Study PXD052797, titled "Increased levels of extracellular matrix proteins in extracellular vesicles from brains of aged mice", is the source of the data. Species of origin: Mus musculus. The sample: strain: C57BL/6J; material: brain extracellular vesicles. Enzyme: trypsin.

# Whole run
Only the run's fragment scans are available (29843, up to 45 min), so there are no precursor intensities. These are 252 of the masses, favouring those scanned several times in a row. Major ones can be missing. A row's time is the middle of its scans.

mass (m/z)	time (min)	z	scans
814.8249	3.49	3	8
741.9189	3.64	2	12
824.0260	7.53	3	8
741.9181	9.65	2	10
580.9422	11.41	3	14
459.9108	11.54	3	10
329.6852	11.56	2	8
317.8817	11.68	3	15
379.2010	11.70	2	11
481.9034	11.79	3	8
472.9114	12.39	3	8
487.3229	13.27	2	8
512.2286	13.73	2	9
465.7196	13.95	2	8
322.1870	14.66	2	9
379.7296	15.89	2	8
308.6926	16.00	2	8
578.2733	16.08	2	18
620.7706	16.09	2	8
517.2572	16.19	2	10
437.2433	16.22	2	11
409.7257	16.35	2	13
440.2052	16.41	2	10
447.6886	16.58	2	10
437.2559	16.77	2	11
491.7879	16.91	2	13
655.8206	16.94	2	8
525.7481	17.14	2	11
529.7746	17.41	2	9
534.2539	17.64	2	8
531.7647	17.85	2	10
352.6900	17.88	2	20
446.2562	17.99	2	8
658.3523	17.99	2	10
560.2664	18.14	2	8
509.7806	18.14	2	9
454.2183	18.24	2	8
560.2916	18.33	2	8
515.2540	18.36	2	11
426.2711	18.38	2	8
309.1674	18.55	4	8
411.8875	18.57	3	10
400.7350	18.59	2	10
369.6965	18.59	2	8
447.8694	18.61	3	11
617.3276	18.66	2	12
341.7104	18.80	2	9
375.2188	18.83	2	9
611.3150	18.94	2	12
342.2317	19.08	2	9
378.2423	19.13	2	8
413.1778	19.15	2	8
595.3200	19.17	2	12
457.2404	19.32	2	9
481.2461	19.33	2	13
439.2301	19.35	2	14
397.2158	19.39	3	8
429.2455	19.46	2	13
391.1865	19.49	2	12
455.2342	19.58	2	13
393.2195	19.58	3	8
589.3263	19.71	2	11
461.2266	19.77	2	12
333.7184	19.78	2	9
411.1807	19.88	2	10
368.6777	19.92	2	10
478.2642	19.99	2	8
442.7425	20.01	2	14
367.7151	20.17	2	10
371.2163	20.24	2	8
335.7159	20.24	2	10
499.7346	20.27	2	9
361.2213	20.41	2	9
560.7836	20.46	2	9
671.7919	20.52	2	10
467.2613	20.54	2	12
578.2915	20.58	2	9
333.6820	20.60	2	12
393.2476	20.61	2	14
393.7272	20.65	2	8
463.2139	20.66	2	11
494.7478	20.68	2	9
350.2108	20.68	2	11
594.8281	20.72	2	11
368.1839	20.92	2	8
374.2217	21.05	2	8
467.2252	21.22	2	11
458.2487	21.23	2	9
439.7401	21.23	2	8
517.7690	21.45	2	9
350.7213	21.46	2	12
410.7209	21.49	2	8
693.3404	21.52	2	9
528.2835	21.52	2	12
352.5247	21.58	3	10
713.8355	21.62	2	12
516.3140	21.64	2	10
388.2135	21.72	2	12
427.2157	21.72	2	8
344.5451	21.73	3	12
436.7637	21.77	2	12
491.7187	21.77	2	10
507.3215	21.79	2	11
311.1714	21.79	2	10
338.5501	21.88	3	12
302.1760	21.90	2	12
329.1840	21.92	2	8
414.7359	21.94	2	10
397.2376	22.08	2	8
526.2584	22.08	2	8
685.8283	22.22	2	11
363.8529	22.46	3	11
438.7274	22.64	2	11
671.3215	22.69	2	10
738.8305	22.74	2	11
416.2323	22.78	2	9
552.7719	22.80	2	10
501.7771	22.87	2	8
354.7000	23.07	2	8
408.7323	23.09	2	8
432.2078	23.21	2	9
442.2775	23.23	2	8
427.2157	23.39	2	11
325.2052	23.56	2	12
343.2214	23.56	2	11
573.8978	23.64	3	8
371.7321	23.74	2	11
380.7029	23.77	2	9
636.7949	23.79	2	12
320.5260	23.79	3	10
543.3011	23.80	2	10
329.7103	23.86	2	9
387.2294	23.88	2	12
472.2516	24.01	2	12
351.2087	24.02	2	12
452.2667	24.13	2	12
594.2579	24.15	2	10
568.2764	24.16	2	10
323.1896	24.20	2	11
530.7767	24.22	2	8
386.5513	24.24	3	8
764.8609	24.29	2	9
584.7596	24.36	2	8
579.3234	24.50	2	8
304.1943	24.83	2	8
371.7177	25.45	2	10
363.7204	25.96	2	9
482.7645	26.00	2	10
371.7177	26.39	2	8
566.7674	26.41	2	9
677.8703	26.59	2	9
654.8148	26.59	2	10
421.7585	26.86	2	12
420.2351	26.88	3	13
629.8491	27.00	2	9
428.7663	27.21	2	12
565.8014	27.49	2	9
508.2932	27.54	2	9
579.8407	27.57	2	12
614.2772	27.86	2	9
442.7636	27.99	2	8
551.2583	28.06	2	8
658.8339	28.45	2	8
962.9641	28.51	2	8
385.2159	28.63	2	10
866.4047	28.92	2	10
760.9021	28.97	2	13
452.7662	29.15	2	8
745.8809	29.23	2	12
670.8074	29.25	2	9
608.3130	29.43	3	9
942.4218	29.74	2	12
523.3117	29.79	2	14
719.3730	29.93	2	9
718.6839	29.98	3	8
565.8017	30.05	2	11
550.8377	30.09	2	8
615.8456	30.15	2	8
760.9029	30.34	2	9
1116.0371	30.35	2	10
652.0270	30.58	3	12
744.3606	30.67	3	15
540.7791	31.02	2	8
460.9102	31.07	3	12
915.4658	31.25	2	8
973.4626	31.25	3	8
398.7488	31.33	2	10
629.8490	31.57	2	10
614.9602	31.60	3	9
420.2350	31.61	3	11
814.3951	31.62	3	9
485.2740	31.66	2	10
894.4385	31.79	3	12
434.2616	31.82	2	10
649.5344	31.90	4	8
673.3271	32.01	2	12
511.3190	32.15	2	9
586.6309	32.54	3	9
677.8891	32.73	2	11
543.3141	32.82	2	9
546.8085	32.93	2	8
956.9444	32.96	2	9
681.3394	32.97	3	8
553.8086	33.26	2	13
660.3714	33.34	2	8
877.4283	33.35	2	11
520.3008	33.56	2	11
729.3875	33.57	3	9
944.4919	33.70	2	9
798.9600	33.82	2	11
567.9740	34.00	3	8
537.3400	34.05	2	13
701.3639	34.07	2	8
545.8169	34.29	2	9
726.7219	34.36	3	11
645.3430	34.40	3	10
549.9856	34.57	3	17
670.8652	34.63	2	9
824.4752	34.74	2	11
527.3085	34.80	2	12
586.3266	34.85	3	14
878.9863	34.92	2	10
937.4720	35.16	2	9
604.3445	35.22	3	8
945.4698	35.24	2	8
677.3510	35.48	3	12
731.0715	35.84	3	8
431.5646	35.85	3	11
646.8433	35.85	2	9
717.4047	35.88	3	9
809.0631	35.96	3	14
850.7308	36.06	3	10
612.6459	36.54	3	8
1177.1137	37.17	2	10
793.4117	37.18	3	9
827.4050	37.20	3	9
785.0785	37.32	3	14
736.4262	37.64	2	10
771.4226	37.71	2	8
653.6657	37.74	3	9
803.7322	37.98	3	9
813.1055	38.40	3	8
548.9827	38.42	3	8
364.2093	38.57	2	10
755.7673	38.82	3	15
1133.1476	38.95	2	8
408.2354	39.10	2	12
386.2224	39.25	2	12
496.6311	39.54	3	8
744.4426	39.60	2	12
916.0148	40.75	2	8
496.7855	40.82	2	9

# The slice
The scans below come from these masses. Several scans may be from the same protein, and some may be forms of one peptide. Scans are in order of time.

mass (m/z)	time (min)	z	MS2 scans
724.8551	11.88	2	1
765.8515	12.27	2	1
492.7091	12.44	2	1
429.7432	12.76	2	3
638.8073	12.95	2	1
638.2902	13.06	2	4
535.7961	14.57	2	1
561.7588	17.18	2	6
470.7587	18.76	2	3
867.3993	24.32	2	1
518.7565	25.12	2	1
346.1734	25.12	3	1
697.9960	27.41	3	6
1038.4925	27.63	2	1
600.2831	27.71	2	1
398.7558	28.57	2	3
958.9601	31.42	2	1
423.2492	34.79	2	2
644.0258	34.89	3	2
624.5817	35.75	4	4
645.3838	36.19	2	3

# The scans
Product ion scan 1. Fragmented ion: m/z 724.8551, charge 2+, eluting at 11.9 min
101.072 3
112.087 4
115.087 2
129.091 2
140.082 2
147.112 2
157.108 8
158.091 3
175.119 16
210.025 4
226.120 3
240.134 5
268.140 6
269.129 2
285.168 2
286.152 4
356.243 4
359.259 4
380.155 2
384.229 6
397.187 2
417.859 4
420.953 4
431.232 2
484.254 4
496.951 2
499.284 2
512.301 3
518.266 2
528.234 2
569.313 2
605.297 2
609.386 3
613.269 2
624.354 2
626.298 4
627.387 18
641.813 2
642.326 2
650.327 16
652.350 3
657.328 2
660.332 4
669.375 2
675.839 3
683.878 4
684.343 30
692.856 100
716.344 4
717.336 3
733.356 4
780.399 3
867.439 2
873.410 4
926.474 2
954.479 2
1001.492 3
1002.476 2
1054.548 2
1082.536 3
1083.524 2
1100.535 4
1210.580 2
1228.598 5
Best candidate: RQVQGM[Oxidation]QSSQQR, confident, 99%
Protein: V-type proton ATPase subunit G 2 (Atp6v1g2, Q9WTT4)
Labelled peaks:
mz,ion
101.072,imm Q
112.087,imm R-NH3
157.108,y_1-H2O
158.091,y_1-NH3
175.119,y_1
268.140,b_2-NH3
285.168,b_2
286.152,y_2-NH3
356.243,a_3
384.229,b_3
431.232,y_3
512.301,b_4
518.266,y_4
569.313,b_5
605.297,y_5
652.350,b_6-CH4SO
692.856,precursor-CH4SO 2+
716.344,b_6
733.356,y_6
867.439,b_8-CH4SO
873.410,y_8-CH4SO
1082.536,b_10-CH4SO
1100.535,y_10-CH4SO
1210.580,b_11-CH4SO
1228.598,y_11-CH4SO

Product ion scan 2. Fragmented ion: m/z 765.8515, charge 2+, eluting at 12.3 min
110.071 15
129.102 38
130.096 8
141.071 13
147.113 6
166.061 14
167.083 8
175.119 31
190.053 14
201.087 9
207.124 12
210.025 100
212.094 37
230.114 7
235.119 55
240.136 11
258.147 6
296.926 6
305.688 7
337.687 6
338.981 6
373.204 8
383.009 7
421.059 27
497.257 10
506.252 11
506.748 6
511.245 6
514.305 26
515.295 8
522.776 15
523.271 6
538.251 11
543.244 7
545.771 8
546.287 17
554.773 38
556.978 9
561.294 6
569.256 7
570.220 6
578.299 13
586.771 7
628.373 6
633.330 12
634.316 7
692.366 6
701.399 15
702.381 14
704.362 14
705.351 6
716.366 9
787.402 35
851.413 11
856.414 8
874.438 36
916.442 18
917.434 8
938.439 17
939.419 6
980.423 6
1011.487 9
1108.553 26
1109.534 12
Best candidate: GTAEPHSASDAGM[Oxidation]KR, fairly confident, 90%
Protein: Lysophosphatidylserine lipase ABHD12 (Abhd12, Q99LR1)
Labelled peaks:
mz,ion
110.071,imm H
175.119,y_1
230.114,b_3
506.252,y_10-CH4SO 2+
538.251,y_10 2+
578.299,y_5
586.771,y_11 2+
716.366,y_7-CH4SO
787.402,y_8-CH4SO
851.413,y_8
874.438,y_9-CH4SO
938.439,y_9
1108.553,y_11-CH4SO

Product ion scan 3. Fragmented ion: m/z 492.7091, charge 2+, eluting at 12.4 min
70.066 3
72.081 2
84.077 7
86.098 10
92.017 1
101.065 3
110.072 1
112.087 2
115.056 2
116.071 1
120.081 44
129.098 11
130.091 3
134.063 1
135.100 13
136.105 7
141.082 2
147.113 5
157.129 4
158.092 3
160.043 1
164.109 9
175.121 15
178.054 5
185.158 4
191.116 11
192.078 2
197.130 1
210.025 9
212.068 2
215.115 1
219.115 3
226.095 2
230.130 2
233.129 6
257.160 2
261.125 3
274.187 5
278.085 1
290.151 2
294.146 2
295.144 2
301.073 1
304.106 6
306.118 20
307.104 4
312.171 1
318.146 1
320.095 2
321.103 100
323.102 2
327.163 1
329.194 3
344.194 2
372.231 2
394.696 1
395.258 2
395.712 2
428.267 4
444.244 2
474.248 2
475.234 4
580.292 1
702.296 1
Best candidate: FANDENM[Oxidation]K, fairly confident, 85%
Protein: Lysophosphatidylserine lipase ABHD12 (Abhd12, Q99LR1)
Labelled peaks:
mz,ion
120.081,imm F
147.113,y_1
191.116,a_2
219.115,b_2
294.146,y_2
344.194,y_3-CH4SO

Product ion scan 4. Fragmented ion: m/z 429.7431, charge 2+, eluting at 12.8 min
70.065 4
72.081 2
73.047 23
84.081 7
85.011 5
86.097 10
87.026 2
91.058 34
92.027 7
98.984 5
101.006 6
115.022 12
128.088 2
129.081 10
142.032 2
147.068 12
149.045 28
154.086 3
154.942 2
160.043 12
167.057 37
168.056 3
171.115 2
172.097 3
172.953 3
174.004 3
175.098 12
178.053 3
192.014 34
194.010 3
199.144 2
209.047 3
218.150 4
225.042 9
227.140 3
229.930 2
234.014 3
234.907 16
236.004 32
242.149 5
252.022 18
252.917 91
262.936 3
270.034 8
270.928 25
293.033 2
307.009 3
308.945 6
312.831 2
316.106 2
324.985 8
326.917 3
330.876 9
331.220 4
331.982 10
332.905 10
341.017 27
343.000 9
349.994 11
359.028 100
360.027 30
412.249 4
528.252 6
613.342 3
Best candidate: RQENIAK, leaning, 80%
Protein: Small integral membrane protein 15 (Smim15, Q3UTD9), if the peptide is right
Labelled peaks:
mz,ion
84.081,imm K-NH3
86.097,imm L/I
218.150,y_2
528.252,b_4

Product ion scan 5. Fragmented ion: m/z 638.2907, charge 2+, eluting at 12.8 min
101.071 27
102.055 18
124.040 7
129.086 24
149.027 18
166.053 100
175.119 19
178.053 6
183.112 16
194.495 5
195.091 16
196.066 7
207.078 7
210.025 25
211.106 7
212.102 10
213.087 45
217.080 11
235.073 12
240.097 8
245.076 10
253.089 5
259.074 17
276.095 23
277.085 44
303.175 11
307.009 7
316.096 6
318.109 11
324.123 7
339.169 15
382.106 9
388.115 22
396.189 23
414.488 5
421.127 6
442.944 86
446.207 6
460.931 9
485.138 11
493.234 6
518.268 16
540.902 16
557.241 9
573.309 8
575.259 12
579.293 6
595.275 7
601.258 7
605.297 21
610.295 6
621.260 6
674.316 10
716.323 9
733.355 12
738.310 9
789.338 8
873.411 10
Compared with scan 1, this peptide measures about 173.13 Da lighter. Recurring here: that scan's y_1, y_4, y_5 and y_6. Shifted by that mass: that scan's b_3 to 211.106 (b_2 here), b_4 to 339.169 (b_3 here), b_5 to 396.189 (b_4 here).
Best candidate: [Gln->pyro-Glu]-QVQGM[Oxidation]QSSQQR, confident, 99%
Protein: V-type proton ATPase subunit G 2 (Atp6v1g2, Q9WTT4)
Labelled peaks:
mz,ion
101.071,imm Q
175.119,y_1
183.112,a_2
211.106,b_2
303.175,y_2
339.169,b_3
396.189,b_4
518.268,y_4
605.297,y_5
716.323,y_6-NH3
733.355,y_6
873.411,y_8-CH4SO

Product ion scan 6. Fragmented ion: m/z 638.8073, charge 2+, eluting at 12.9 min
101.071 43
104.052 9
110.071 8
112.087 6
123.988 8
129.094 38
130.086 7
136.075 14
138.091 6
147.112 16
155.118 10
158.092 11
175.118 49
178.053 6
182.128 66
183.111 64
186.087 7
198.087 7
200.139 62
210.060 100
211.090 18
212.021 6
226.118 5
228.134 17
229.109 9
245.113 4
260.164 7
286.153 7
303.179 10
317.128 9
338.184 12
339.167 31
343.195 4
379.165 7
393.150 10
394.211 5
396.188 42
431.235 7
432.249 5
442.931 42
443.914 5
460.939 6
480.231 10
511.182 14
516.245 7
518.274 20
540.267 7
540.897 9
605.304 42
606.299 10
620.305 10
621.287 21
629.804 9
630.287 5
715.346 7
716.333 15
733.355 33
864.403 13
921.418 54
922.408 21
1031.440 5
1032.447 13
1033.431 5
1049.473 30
Compared with scan 5, this peptide measures about 1.03 Da heavier. Shared peaks include that scan's y_1, y_2, y_4, y_5 and y_6.
Best candidate: QVQGMQSSQQR, confident, 99%
Protein: V-type proton ATPase subunit G 2 (Atp6v1g2, Q9WTT4)
Labelled peaks:
mz,ion
101.071,a_1
104.052,imm M
112.087,imm R-NH3
158.092,y_1-NH3
175.118,y_1
186.087,QG internal
200.139,a_2
228.134,b_2
286.153,y_2-NH3
303.179,y_2
317.128,QGM internal
338.184,b_3-H2O
339.167,b_3-NH3
396.188,b_4-NH3
431.235,y_3
516.245,y_9-H2O 2+
518.274,y_4
605.304,y_5
629.804,precursor-H2O 2+
630.287,precursor-NH3 2+
715.346,y_6-H2O
716.333,y_6-NH3
733.355,y_6
864.403,y_7
921.418,y_8
1032.447,y_9-NH3
1049.473,y_9

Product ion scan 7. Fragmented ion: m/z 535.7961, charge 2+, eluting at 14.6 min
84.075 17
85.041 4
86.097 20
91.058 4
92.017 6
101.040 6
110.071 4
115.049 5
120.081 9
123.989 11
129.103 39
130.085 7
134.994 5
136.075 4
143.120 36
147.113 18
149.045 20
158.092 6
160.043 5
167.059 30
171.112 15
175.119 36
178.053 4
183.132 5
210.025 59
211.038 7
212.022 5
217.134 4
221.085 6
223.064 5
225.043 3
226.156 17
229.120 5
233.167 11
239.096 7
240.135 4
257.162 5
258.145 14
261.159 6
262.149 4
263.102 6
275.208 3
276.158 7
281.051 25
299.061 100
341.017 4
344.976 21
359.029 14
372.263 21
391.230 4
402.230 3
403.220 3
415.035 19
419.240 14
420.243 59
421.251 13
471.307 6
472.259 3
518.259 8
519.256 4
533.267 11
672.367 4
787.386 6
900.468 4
Best candidate: AVLDANDPKK, confident, 99%
Protein: Sterol-4-alpha-carboxylate 3-dehydrogenase, decarboxylating (Nsdhl, Q9R1J0)
Labelled peaks:
mz,ion
86.097,imm L/I
129.103,y_1-H2O
130.085,y_1-NH3
143.120,a_2
147.113,y_1
171.112,b_2
275.208,y_2
372.263,y_3
672.367,y_6
787.386,y_7
900.468,y_8

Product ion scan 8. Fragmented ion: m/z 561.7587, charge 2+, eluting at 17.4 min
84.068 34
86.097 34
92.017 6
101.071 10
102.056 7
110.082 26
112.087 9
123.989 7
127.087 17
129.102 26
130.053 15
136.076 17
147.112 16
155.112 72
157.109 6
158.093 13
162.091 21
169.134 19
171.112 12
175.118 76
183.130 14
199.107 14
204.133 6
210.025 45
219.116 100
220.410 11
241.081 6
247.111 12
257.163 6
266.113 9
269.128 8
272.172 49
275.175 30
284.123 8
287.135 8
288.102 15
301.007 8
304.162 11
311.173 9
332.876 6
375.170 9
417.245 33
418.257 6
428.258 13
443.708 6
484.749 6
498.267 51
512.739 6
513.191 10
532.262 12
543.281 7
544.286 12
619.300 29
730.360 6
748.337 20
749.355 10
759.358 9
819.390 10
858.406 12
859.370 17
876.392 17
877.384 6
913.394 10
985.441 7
Best candidate: M[Oxidation]VQESDLER, confident, 99%
Protein: Alpha-1,3/1,6-mannosyltransferase ALG2 (Alg2, Q9DBE8)
Labelled peaks:
mz,ion
86.097,imm L/I
101.071,imm Q
102.056,imm E
112.087,imm R-NH3
157.109,y_1-H2O
158.093,y_1-NH3
175.118,y_1
219.116,a_2
247.111,b_2
287.135,y_2-NH3
304.162,y_2
311.173,b_3-CH4SO
375.170,b_3
417.245,y_3
619.300,y_5
748.337,y_6
858.406,y_7-H2O
859.370,y_7-NH3
876.392,y_7

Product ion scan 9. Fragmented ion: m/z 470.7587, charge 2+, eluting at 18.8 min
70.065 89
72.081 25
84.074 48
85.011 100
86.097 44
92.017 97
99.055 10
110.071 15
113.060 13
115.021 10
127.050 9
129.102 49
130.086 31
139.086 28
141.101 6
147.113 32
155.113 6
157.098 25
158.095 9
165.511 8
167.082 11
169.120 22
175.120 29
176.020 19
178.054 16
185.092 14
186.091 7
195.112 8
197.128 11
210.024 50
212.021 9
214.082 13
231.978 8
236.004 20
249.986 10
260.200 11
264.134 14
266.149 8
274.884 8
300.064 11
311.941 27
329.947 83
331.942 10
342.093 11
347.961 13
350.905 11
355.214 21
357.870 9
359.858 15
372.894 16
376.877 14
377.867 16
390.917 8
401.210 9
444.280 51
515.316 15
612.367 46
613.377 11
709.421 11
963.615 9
Best candidate: GSSPPAPSLK, confident, 99%
Protein: Sortilin-related receptor (Sorl1, O88307)
Labelled peaks:
mz,ion
70.065,imm P
86.097,imm L/I
127.050,b_2-H2O
129.102,y_1-H2O
130.086,y_1-NH3
147.113,y_1
214.082,b_3-H2O
266.149,PPA internal
355.214,y_7 2+
444.280,y_4
515.316,y_5
612.367,y_6
709.421,y_7

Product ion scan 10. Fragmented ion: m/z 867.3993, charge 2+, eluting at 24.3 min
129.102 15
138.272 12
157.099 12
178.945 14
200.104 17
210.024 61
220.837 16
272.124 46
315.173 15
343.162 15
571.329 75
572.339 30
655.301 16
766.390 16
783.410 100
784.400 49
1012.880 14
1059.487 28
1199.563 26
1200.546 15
Best candidate: VGDAQGM[Oxidation]FEPDGGGRPK, fairly confident, 90%
Protein: Sodium/calcium exchanger 2 (Slc8a2, Q8K596)
Labelled peaks:
mz,ion
129.102,a_2
157.099,b_2
200.104,AQ internal
272.124,b_3
343.162,b_4
571.329,y_6
766.390,y_8-NH3
783.410,y_8

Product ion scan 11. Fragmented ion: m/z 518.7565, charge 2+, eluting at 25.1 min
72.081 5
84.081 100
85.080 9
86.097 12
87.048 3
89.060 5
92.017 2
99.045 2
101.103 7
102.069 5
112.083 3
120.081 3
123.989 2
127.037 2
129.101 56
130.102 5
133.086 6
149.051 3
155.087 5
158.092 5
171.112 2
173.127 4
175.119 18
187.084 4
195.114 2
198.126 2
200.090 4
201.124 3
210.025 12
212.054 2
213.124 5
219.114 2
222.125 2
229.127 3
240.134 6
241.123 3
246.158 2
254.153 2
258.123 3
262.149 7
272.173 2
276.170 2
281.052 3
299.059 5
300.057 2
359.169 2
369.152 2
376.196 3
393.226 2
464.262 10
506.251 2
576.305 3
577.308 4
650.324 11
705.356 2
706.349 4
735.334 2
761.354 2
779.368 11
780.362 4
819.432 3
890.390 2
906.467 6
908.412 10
Best candidate: KEEGEAFAR, confident, 99%
Protein: Ras-related protein Rab-2A (Rab2a, P53994)
Labelled peaks:
mz,ion
84.081,imm K-NH3
120.081,imm F
158.092,y_1-NH3
175.119,y_1
229.127,y_2-NH3
240.134,b_2-H2O
241.123,b_2-NH3
246.158,y_2
376.196,y_3-NH3
393.226,y_3
464.262,y_4
650.324,y_6
761.354,y_7-H2O
779.368,y_7
908.412,y_8

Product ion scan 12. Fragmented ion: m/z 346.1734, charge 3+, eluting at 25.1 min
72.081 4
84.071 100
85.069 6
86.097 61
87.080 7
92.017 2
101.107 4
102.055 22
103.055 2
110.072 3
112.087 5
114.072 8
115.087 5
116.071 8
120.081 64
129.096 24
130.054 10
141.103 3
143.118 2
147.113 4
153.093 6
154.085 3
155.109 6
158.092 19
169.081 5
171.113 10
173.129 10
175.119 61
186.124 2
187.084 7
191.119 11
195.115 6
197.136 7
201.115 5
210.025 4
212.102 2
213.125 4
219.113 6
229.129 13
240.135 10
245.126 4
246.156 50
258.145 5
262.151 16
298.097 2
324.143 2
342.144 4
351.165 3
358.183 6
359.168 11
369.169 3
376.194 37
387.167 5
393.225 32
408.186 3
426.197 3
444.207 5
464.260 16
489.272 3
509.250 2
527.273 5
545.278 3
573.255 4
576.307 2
The same neutral mass as scan 11, in a different charge state and at about the same time. Shared peaks include that scan's y_1, y_2, y_3 and y_4.
Best candidate: KEEGEAFAR, confident, 99%
Protein: Ras-related protein Rab-2A (Rab2a, P53994)
Labelled peaks:
mz,ion
101.107,a_1
102.055,imm E
112.087,imm R-NH3
120.081,imm F
158.092,y_1-NH3
175.119,y_1
191.119,AF-CO internal
219.113,AF internal
229.129,y_2-NH3
240.135,b_2-H2O
246.156,y_2
258.145,b_2
376.194,y_3-NH3
393.225,y_3
426.197,b_4-H2O
444.207,b_4
464.260,y_4
573.255,b_5

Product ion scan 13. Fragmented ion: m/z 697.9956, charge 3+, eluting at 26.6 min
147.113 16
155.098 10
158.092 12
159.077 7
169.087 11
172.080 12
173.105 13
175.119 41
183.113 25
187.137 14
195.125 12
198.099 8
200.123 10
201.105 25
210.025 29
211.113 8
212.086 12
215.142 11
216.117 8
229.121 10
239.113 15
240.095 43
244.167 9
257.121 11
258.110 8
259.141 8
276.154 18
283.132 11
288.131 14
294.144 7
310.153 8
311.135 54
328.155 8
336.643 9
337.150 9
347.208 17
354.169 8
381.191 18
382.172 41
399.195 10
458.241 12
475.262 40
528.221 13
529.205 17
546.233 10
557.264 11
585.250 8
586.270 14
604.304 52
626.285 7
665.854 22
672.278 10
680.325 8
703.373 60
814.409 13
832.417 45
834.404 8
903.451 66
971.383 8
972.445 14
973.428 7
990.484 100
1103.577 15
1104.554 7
Best candidate: QQAAM[Oxidation]GSQGNLSAEVEQATR, confident, 99%
Protein: V-type proton ATPase subunit G 2 (Atp6v1g2, Q9WTT4)
Labelled peaks:
mz,ion
158.092,y_1-NH3
159.077,SA internal
175.119,y_1
239.113,b_2-H2O
240.095,b_2-NH3
257.121,b_2
258.110,EQ internal
259.141,y_2-NH3
294.144,y_5-NH3 2+
310.153,b_3-H2O
311.135,b_3-NH3
381.191,b_4-H2O
382.172,b_4-NH3
399.195,b_4
475.262,y_4
528.221,b_5-H2O
529.205,b_5-NH3
546.233,b_5
585.250,b_6-H2O
604.304,y_5
626.285,b_7-CH4SO
672.278,b_7-H2O
703.373,y_6
814.409,y_7-H2O
832.417,y_7
903.451,y_8
990.484,y_9
1103.577,y_10

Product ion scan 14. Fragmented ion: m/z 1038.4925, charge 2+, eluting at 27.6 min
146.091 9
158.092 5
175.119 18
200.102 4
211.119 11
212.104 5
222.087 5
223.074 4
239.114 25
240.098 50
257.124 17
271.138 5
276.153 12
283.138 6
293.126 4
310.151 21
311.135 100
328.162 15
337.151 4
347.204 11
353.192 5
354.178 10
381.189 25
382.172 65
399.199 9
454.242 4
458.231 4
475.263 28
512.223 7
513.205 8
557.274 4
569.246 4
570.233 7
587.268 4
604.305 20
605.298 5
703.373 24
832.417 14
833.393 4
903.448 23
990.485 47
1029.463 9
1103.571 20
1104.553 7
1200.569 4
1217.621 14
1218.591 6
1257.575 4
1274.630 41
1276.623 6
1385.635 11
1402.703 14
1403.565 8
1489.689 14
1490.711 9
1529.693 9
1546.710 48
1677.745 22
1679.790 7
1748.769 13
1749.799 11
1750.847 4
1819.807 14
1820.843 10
Relative to scan 13, this peptide measures about 15.99 Da lighter. Recurring here: scan 13's y_1, y_4, y_5, y_6, y_7, y_8, y_9 and y_10.
Best candidate: QQAAMGSQGNLSAEVEQATR, confident, 99%
Protein: V-type proton ATPase subunit G 2 (Atp6v1g2, Q9WTT4)
Labelled peaks:
mz,ion
158.092,y_1-NH3
175.119,y_1
200.102,QA internal
239.114,b_2-H2O
240.098,b_2-NH3
257.124,b_2
271.138,QAA internal
310.151,b_3-H2O
311.135,b_3-NH3
328.162,b_3
347.204,y_3
381.189,b_4-H2O
382.172,b_4-NH3
399.199,b_4
458.231,y_4-NH3
475.263,y_4
569.246,b_6-H2O
570.233,b_6-NH3
604.305,y_5
703.373,y_6
832.417,y_7
903.448,y_8
990.485,y_9
1103.571,y_10
1217.621,y_11
1274.630,y_12
1402.703,y_13

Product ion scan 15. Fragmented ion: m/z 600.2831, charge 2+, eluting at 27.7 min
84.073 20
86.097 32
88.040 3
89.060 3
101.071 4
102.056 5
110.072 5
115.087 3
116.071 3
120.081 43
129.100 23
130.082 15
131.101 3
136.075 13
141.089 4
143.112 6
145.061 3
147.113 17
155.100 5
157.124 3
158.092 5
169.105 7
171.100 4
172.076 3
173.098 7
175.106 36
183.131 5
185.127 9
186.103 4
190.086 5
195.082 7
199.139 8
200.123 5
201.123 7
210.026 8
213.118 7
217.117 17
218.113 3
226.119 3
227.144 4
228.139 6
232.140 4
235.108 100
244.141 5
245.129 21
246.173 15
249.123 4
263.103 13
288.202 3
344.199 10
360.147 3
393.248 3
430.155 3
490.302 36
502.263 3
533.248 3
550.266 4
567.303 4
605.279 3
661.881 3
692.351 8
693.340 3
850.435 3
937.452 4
Best candidate: DFSGTSDPFVK, confident, 99%
Protein: Synaptotagmin-7 (Syt7, Q9R0N7)
Labelled peaks:
mz,ion
88.040,a_1
120.081,imm F
147.113,y_1
235.108,a_2
263.103,b_2
344.199,PFV internal
393.248,y_3
490.302,y_4
692.351,y_6
850.435,y_8
937.452,y_9

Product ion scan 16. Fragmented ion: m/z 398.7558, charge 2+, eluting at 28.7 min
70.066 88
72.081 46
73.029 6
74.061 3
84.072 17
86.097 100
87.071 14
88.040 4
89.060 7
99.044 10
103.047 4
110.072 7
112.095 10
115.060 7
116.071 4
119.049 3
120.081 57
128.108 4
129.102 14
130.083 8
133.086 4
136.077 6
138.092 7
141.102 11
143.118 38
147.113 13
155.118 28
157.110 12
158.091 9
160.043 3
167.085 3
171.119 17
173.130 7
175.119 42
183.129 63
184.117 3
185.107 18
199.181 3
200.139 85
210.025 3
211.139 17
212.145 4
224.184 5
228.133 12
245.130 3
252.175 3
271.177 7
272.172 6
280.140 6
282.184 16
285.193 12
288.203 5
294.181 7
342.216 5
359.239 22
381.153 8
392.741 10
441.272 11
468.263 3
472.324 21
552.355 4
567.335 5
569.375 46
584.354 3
Best candidate: NLPLALR, confident, 98%
Protein: Alpha-1,3/1,6-mannosyltransferase ALG2 (Alg2, Q9DBE8)
Labelled peaks:
mz,ion
70.066,imm P
86.097,imm L/I
157.110,y_1-H2O
158.091,y_1-NH3
175.119,y_1
200.139,a_2
228.133,b_2
271.177,y_2-NH3
285.193,y_5 2+
288.203,y_2
342.216,y_3-NH3
359.239,y_3
472.324,y_4
552.355,y_5-NH3
569.375,y_5

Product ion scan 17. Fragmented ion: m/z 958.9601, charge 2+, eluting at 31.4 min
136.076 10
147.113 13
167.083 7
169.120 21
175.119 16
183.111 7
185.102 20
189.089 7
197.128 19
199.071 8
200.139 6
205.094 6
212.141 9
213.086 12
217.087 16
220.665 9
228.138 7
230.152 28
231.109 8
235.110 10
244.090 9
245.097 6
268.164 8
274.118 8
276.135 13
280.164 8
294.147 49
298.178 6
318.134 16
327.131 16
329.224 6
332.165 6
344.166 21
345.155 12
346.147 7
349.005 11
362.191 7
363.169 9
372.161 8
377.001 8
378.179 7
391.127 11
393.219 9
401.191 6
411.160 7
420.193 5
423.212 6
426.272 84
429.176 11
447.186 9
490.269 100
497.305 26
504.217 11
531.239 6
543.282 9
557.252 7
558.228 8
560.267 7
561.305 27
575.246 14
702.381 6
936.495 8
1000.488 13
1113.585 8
Best candidate: AGFSETFLNEM[Oxidation]IAPVM[Oxidation]K, fairly confident, 90%
Protein: Prenylcysteine oxidase 1 (Pcyox1, Q9CQF9)
Labelled peaks:
mz,ion
147.113,y_1
230.152,y_2-CH4SO
268.164,APV internal
276.135,b_3
294.147,y_2
332.165,M[Oxidation]IA internal
344.166,PVM[Oxidation] internal
345.155,b_4-H2O
363.169,b_4
391.127,NEM[Oxidation] internal
393.219,y_3
426.272,y_4-CH4SO
490.269,y_4
497.305,y_5-CH4SO
561.305,y_5
575.246,b_6-H2O

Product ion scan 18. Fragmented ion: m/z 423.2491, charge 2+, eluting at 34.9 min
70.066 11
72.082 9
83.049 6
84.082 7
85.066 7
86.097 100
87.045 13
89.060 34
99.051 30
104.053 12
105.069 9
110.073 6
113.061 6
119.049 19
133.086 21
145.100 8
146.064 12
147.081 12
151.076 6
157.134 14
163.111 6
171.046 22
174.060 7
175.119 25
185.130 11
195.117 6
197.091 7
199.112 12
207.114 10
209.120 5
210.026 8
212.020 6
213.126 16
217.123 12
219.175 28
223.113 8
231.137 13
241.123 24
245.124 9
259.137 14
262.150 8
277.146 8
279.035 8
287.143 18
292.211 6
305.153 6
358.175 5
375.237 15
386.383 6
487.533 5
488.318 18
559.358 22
Best candidate: [Acetyl]-MLALISR, confident, 99%
Protein: ADP-ribosylation factor-like protein 8B (Arl8b, Q9CQW2)
Labelled peaks:
mz,ion
86.097,imm L/I
104.053,imm M
146.064,a_1
174.060,b_1
175.119,y_1
245.124,y_2-NH3
262.150,y_2
287.143,b_2
358.175,b_3
375.237,y_3
488.318,y_4
559.358,y_5

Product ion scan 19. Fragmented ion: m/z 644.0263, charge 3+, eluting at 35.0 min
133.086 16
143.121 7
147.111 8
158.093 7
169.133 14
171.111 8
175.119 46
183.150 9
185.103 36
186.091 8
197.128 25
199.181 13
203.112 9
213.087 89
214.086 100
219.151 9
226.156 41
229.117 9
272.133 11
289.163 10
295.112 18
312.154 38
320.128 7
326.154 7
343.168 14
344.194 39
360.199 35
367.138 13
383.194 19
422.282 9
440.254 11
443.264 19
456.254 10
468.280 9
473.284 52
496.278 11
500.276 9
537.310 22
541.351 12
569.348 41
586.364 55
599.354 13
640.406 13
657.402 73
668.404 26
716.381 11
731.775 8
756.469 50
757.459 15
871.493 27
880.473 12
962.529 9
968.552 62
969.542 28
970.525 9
Best candidate: FM[Oxidation]PKPVFVPDVALIANR, confident, 99%
Protein: Protein O-linked-mannose beta-1,4-N-acetylglucosaminyltransferase 2 (Pomgnt2, Q8BW41)
Labelled peaks:
mz,ion
158.093,y_1-NH3
169.133,PV-CO internal
171.111,VA internal
175.119,y_1
197.128,PV internal
213.087,PD internal
226.156,PK internal
272.133,y_2-NH3
289.163,y_2
295.112,b_2
312.154,VPD internal
343.168,y_3-NH3
344.194,PVF internal
360.199,y_3
383.194,PDVA internal
443.264,PVFV internal
456.254,y_4-NH3
473.284,y_4
496.278,PDVAL internal
569.348,y_5-NH3
586.364,y_5
657.402,y_6
716.381,b_6
756.469,y_7
871.493,y_8
962.529,b_8
968.552,y_9

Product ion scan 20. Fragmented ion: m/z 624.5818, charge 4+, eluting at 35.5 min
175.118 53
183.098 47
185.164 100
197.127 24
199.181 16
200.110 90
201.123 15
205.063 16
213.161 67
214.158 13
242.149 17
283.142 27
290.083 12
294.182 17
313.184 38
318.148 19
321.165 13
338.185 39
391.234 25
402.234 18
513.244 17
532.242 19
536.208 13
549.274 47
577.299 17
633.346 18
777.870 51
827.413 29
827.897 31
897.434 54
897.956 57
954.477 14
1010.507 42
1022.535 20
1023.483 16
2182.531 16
Best candidate: VLAQLLGM[Oxidation]VC[Carbamidomethyl]EVRPQVHPNYR, fairly confident, 90%
Protein: V-type proton ATPase subunit G 2 (Atp6v1g2, Q9WTT4)
Labelled peaks:
mz,ion
175.118,y_1
185.164,a_2
205.063,GM[Oxidation] internal
213.161,b_2
242.149,QL internal
313.184,LAQ internal
318.148,LGM[Oxidation] internal
338.185,y_2
532.242,y_4-NH3
549.274,y_4
633.346,y_10 2+
777.870,y_12 2+
827.413,y_13 2+
1010.507,y_8
1022.535,b_18 2+

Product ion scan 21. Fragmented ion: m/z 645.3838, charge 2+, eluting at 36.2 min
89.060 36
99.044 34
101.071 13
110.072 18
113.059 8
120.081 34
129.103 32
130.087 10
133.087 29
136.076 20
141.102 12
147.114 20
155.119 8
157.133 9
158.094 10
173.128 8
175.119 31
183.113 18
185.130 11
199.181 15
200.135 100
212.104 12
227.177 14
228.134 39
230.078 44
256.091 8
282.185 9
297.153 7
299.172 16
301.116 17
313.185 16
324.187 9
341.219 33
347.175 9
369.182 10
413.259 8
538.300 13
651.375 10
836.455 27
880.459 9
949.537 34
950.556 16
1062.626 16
Best candidate: NLLLNALYTVR, confident, 99%
Protein: Sortilin-related receptor (Sorl1, O88307)
Labelled peaks:
mz,ion
136.076,imm Y
158.094,y_1-NH3
175.119,y_1
228.134,b_2
299.172,LNA internal
324.187,b_3-NH3
341.219,b_3
538.300,y_4
651.375,y_5
836.455,y_7
949.537,y_8
1062.626,y_9

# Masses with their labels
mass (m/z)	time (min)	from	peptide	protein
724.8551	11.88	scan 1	RQVQGM[Oxidation]QSSQQR	Atp6v1g2
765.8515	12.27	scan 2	GTAEPHSASDAGM[Oxidation]KR	Abhd12
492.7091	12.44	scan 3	FANDENM[Oxidation]K	Abhd12
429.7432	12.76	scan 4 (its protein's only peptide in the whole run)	RQENIAK (uncertain)	Smim15, if the peptide is right (rests on one peptide)
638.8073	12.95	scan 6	QVQGMQSSQQR	Atp6v1g2
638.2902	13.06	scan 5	[Gln->pyro-Glu]-QVQGM[Oxidation]QSSQQR	Atp6v1g2
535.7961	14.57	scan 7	AVLDANDPKK	Nsdhl
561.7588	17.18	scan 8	M[Oxidation]VQESDLER	Alg2
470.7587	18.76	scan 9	GSSPPAPSLK	Sorl1
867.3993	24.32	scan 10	VGDAQGM[Oxidation]FEPDGGGRPK	Slc8a2
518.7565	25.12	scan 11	KEEGEAFAR	Rab2a
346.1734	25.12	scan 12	KEEGEAFAR	Rab2a
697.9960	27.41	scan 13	QQAAM[Oxidation]GSQGNLSAEVEQATR	Atp6v1g2
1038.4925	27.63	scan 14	QQAAMGSQGNLSAEVEQATR	Atp6v1g2
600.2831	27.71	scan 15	DFSGTSDPFVK	Syt7
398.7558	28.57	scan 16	NLPLALR	Alg2
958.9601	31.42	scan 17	AGFSETFLNEM[Oxidation]IAPVM[Oxidation]K	Pcyox1
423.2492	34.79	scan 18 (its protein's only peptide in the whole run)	[Acetyl]-MLALISR	Arl8b (rests on one peptide)
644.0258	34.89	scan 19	FM[Oxidation]PKPVFVPDVALIANR	Pomgnt2
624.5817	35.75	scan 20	VLAQLLGM[Oxidation]VC[Carbamidomethyl]EVRPQVHPNYR	Atp6v1g2
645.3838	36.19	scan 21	NLLLNALYTVR	Sorl1

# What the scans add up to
- Scans 1, 5, 6, 13, 14 and 20: 4 peptides of V-type proton ATPase subunit G 2 (Atp6v1g2, Q9WTT4). These scans cover residues 59-90 and 95-115 of its 118 residues.
- Scans 2 and 3: 2 peptides of Lysophosphatidylserine lipase ABHD12 (Abhd12, Q99LR1). These scans cover residues 46-60 and 312-319 of its 398 residues.
- Scans 8 and 16: 2 peptides of Alpha-1,3/1,6-mannosyltransferase ALG2 (Alg2, Q9DBE8). These scans cover residues 239-245 and 287-295 of its 415 residues.
- Scans 9 and 21: 2 peptides of Sortilin-related receptor (Sorl1, O88307). These scans cover residues 1712-1722 and 1841-1850 of its 2215 residues.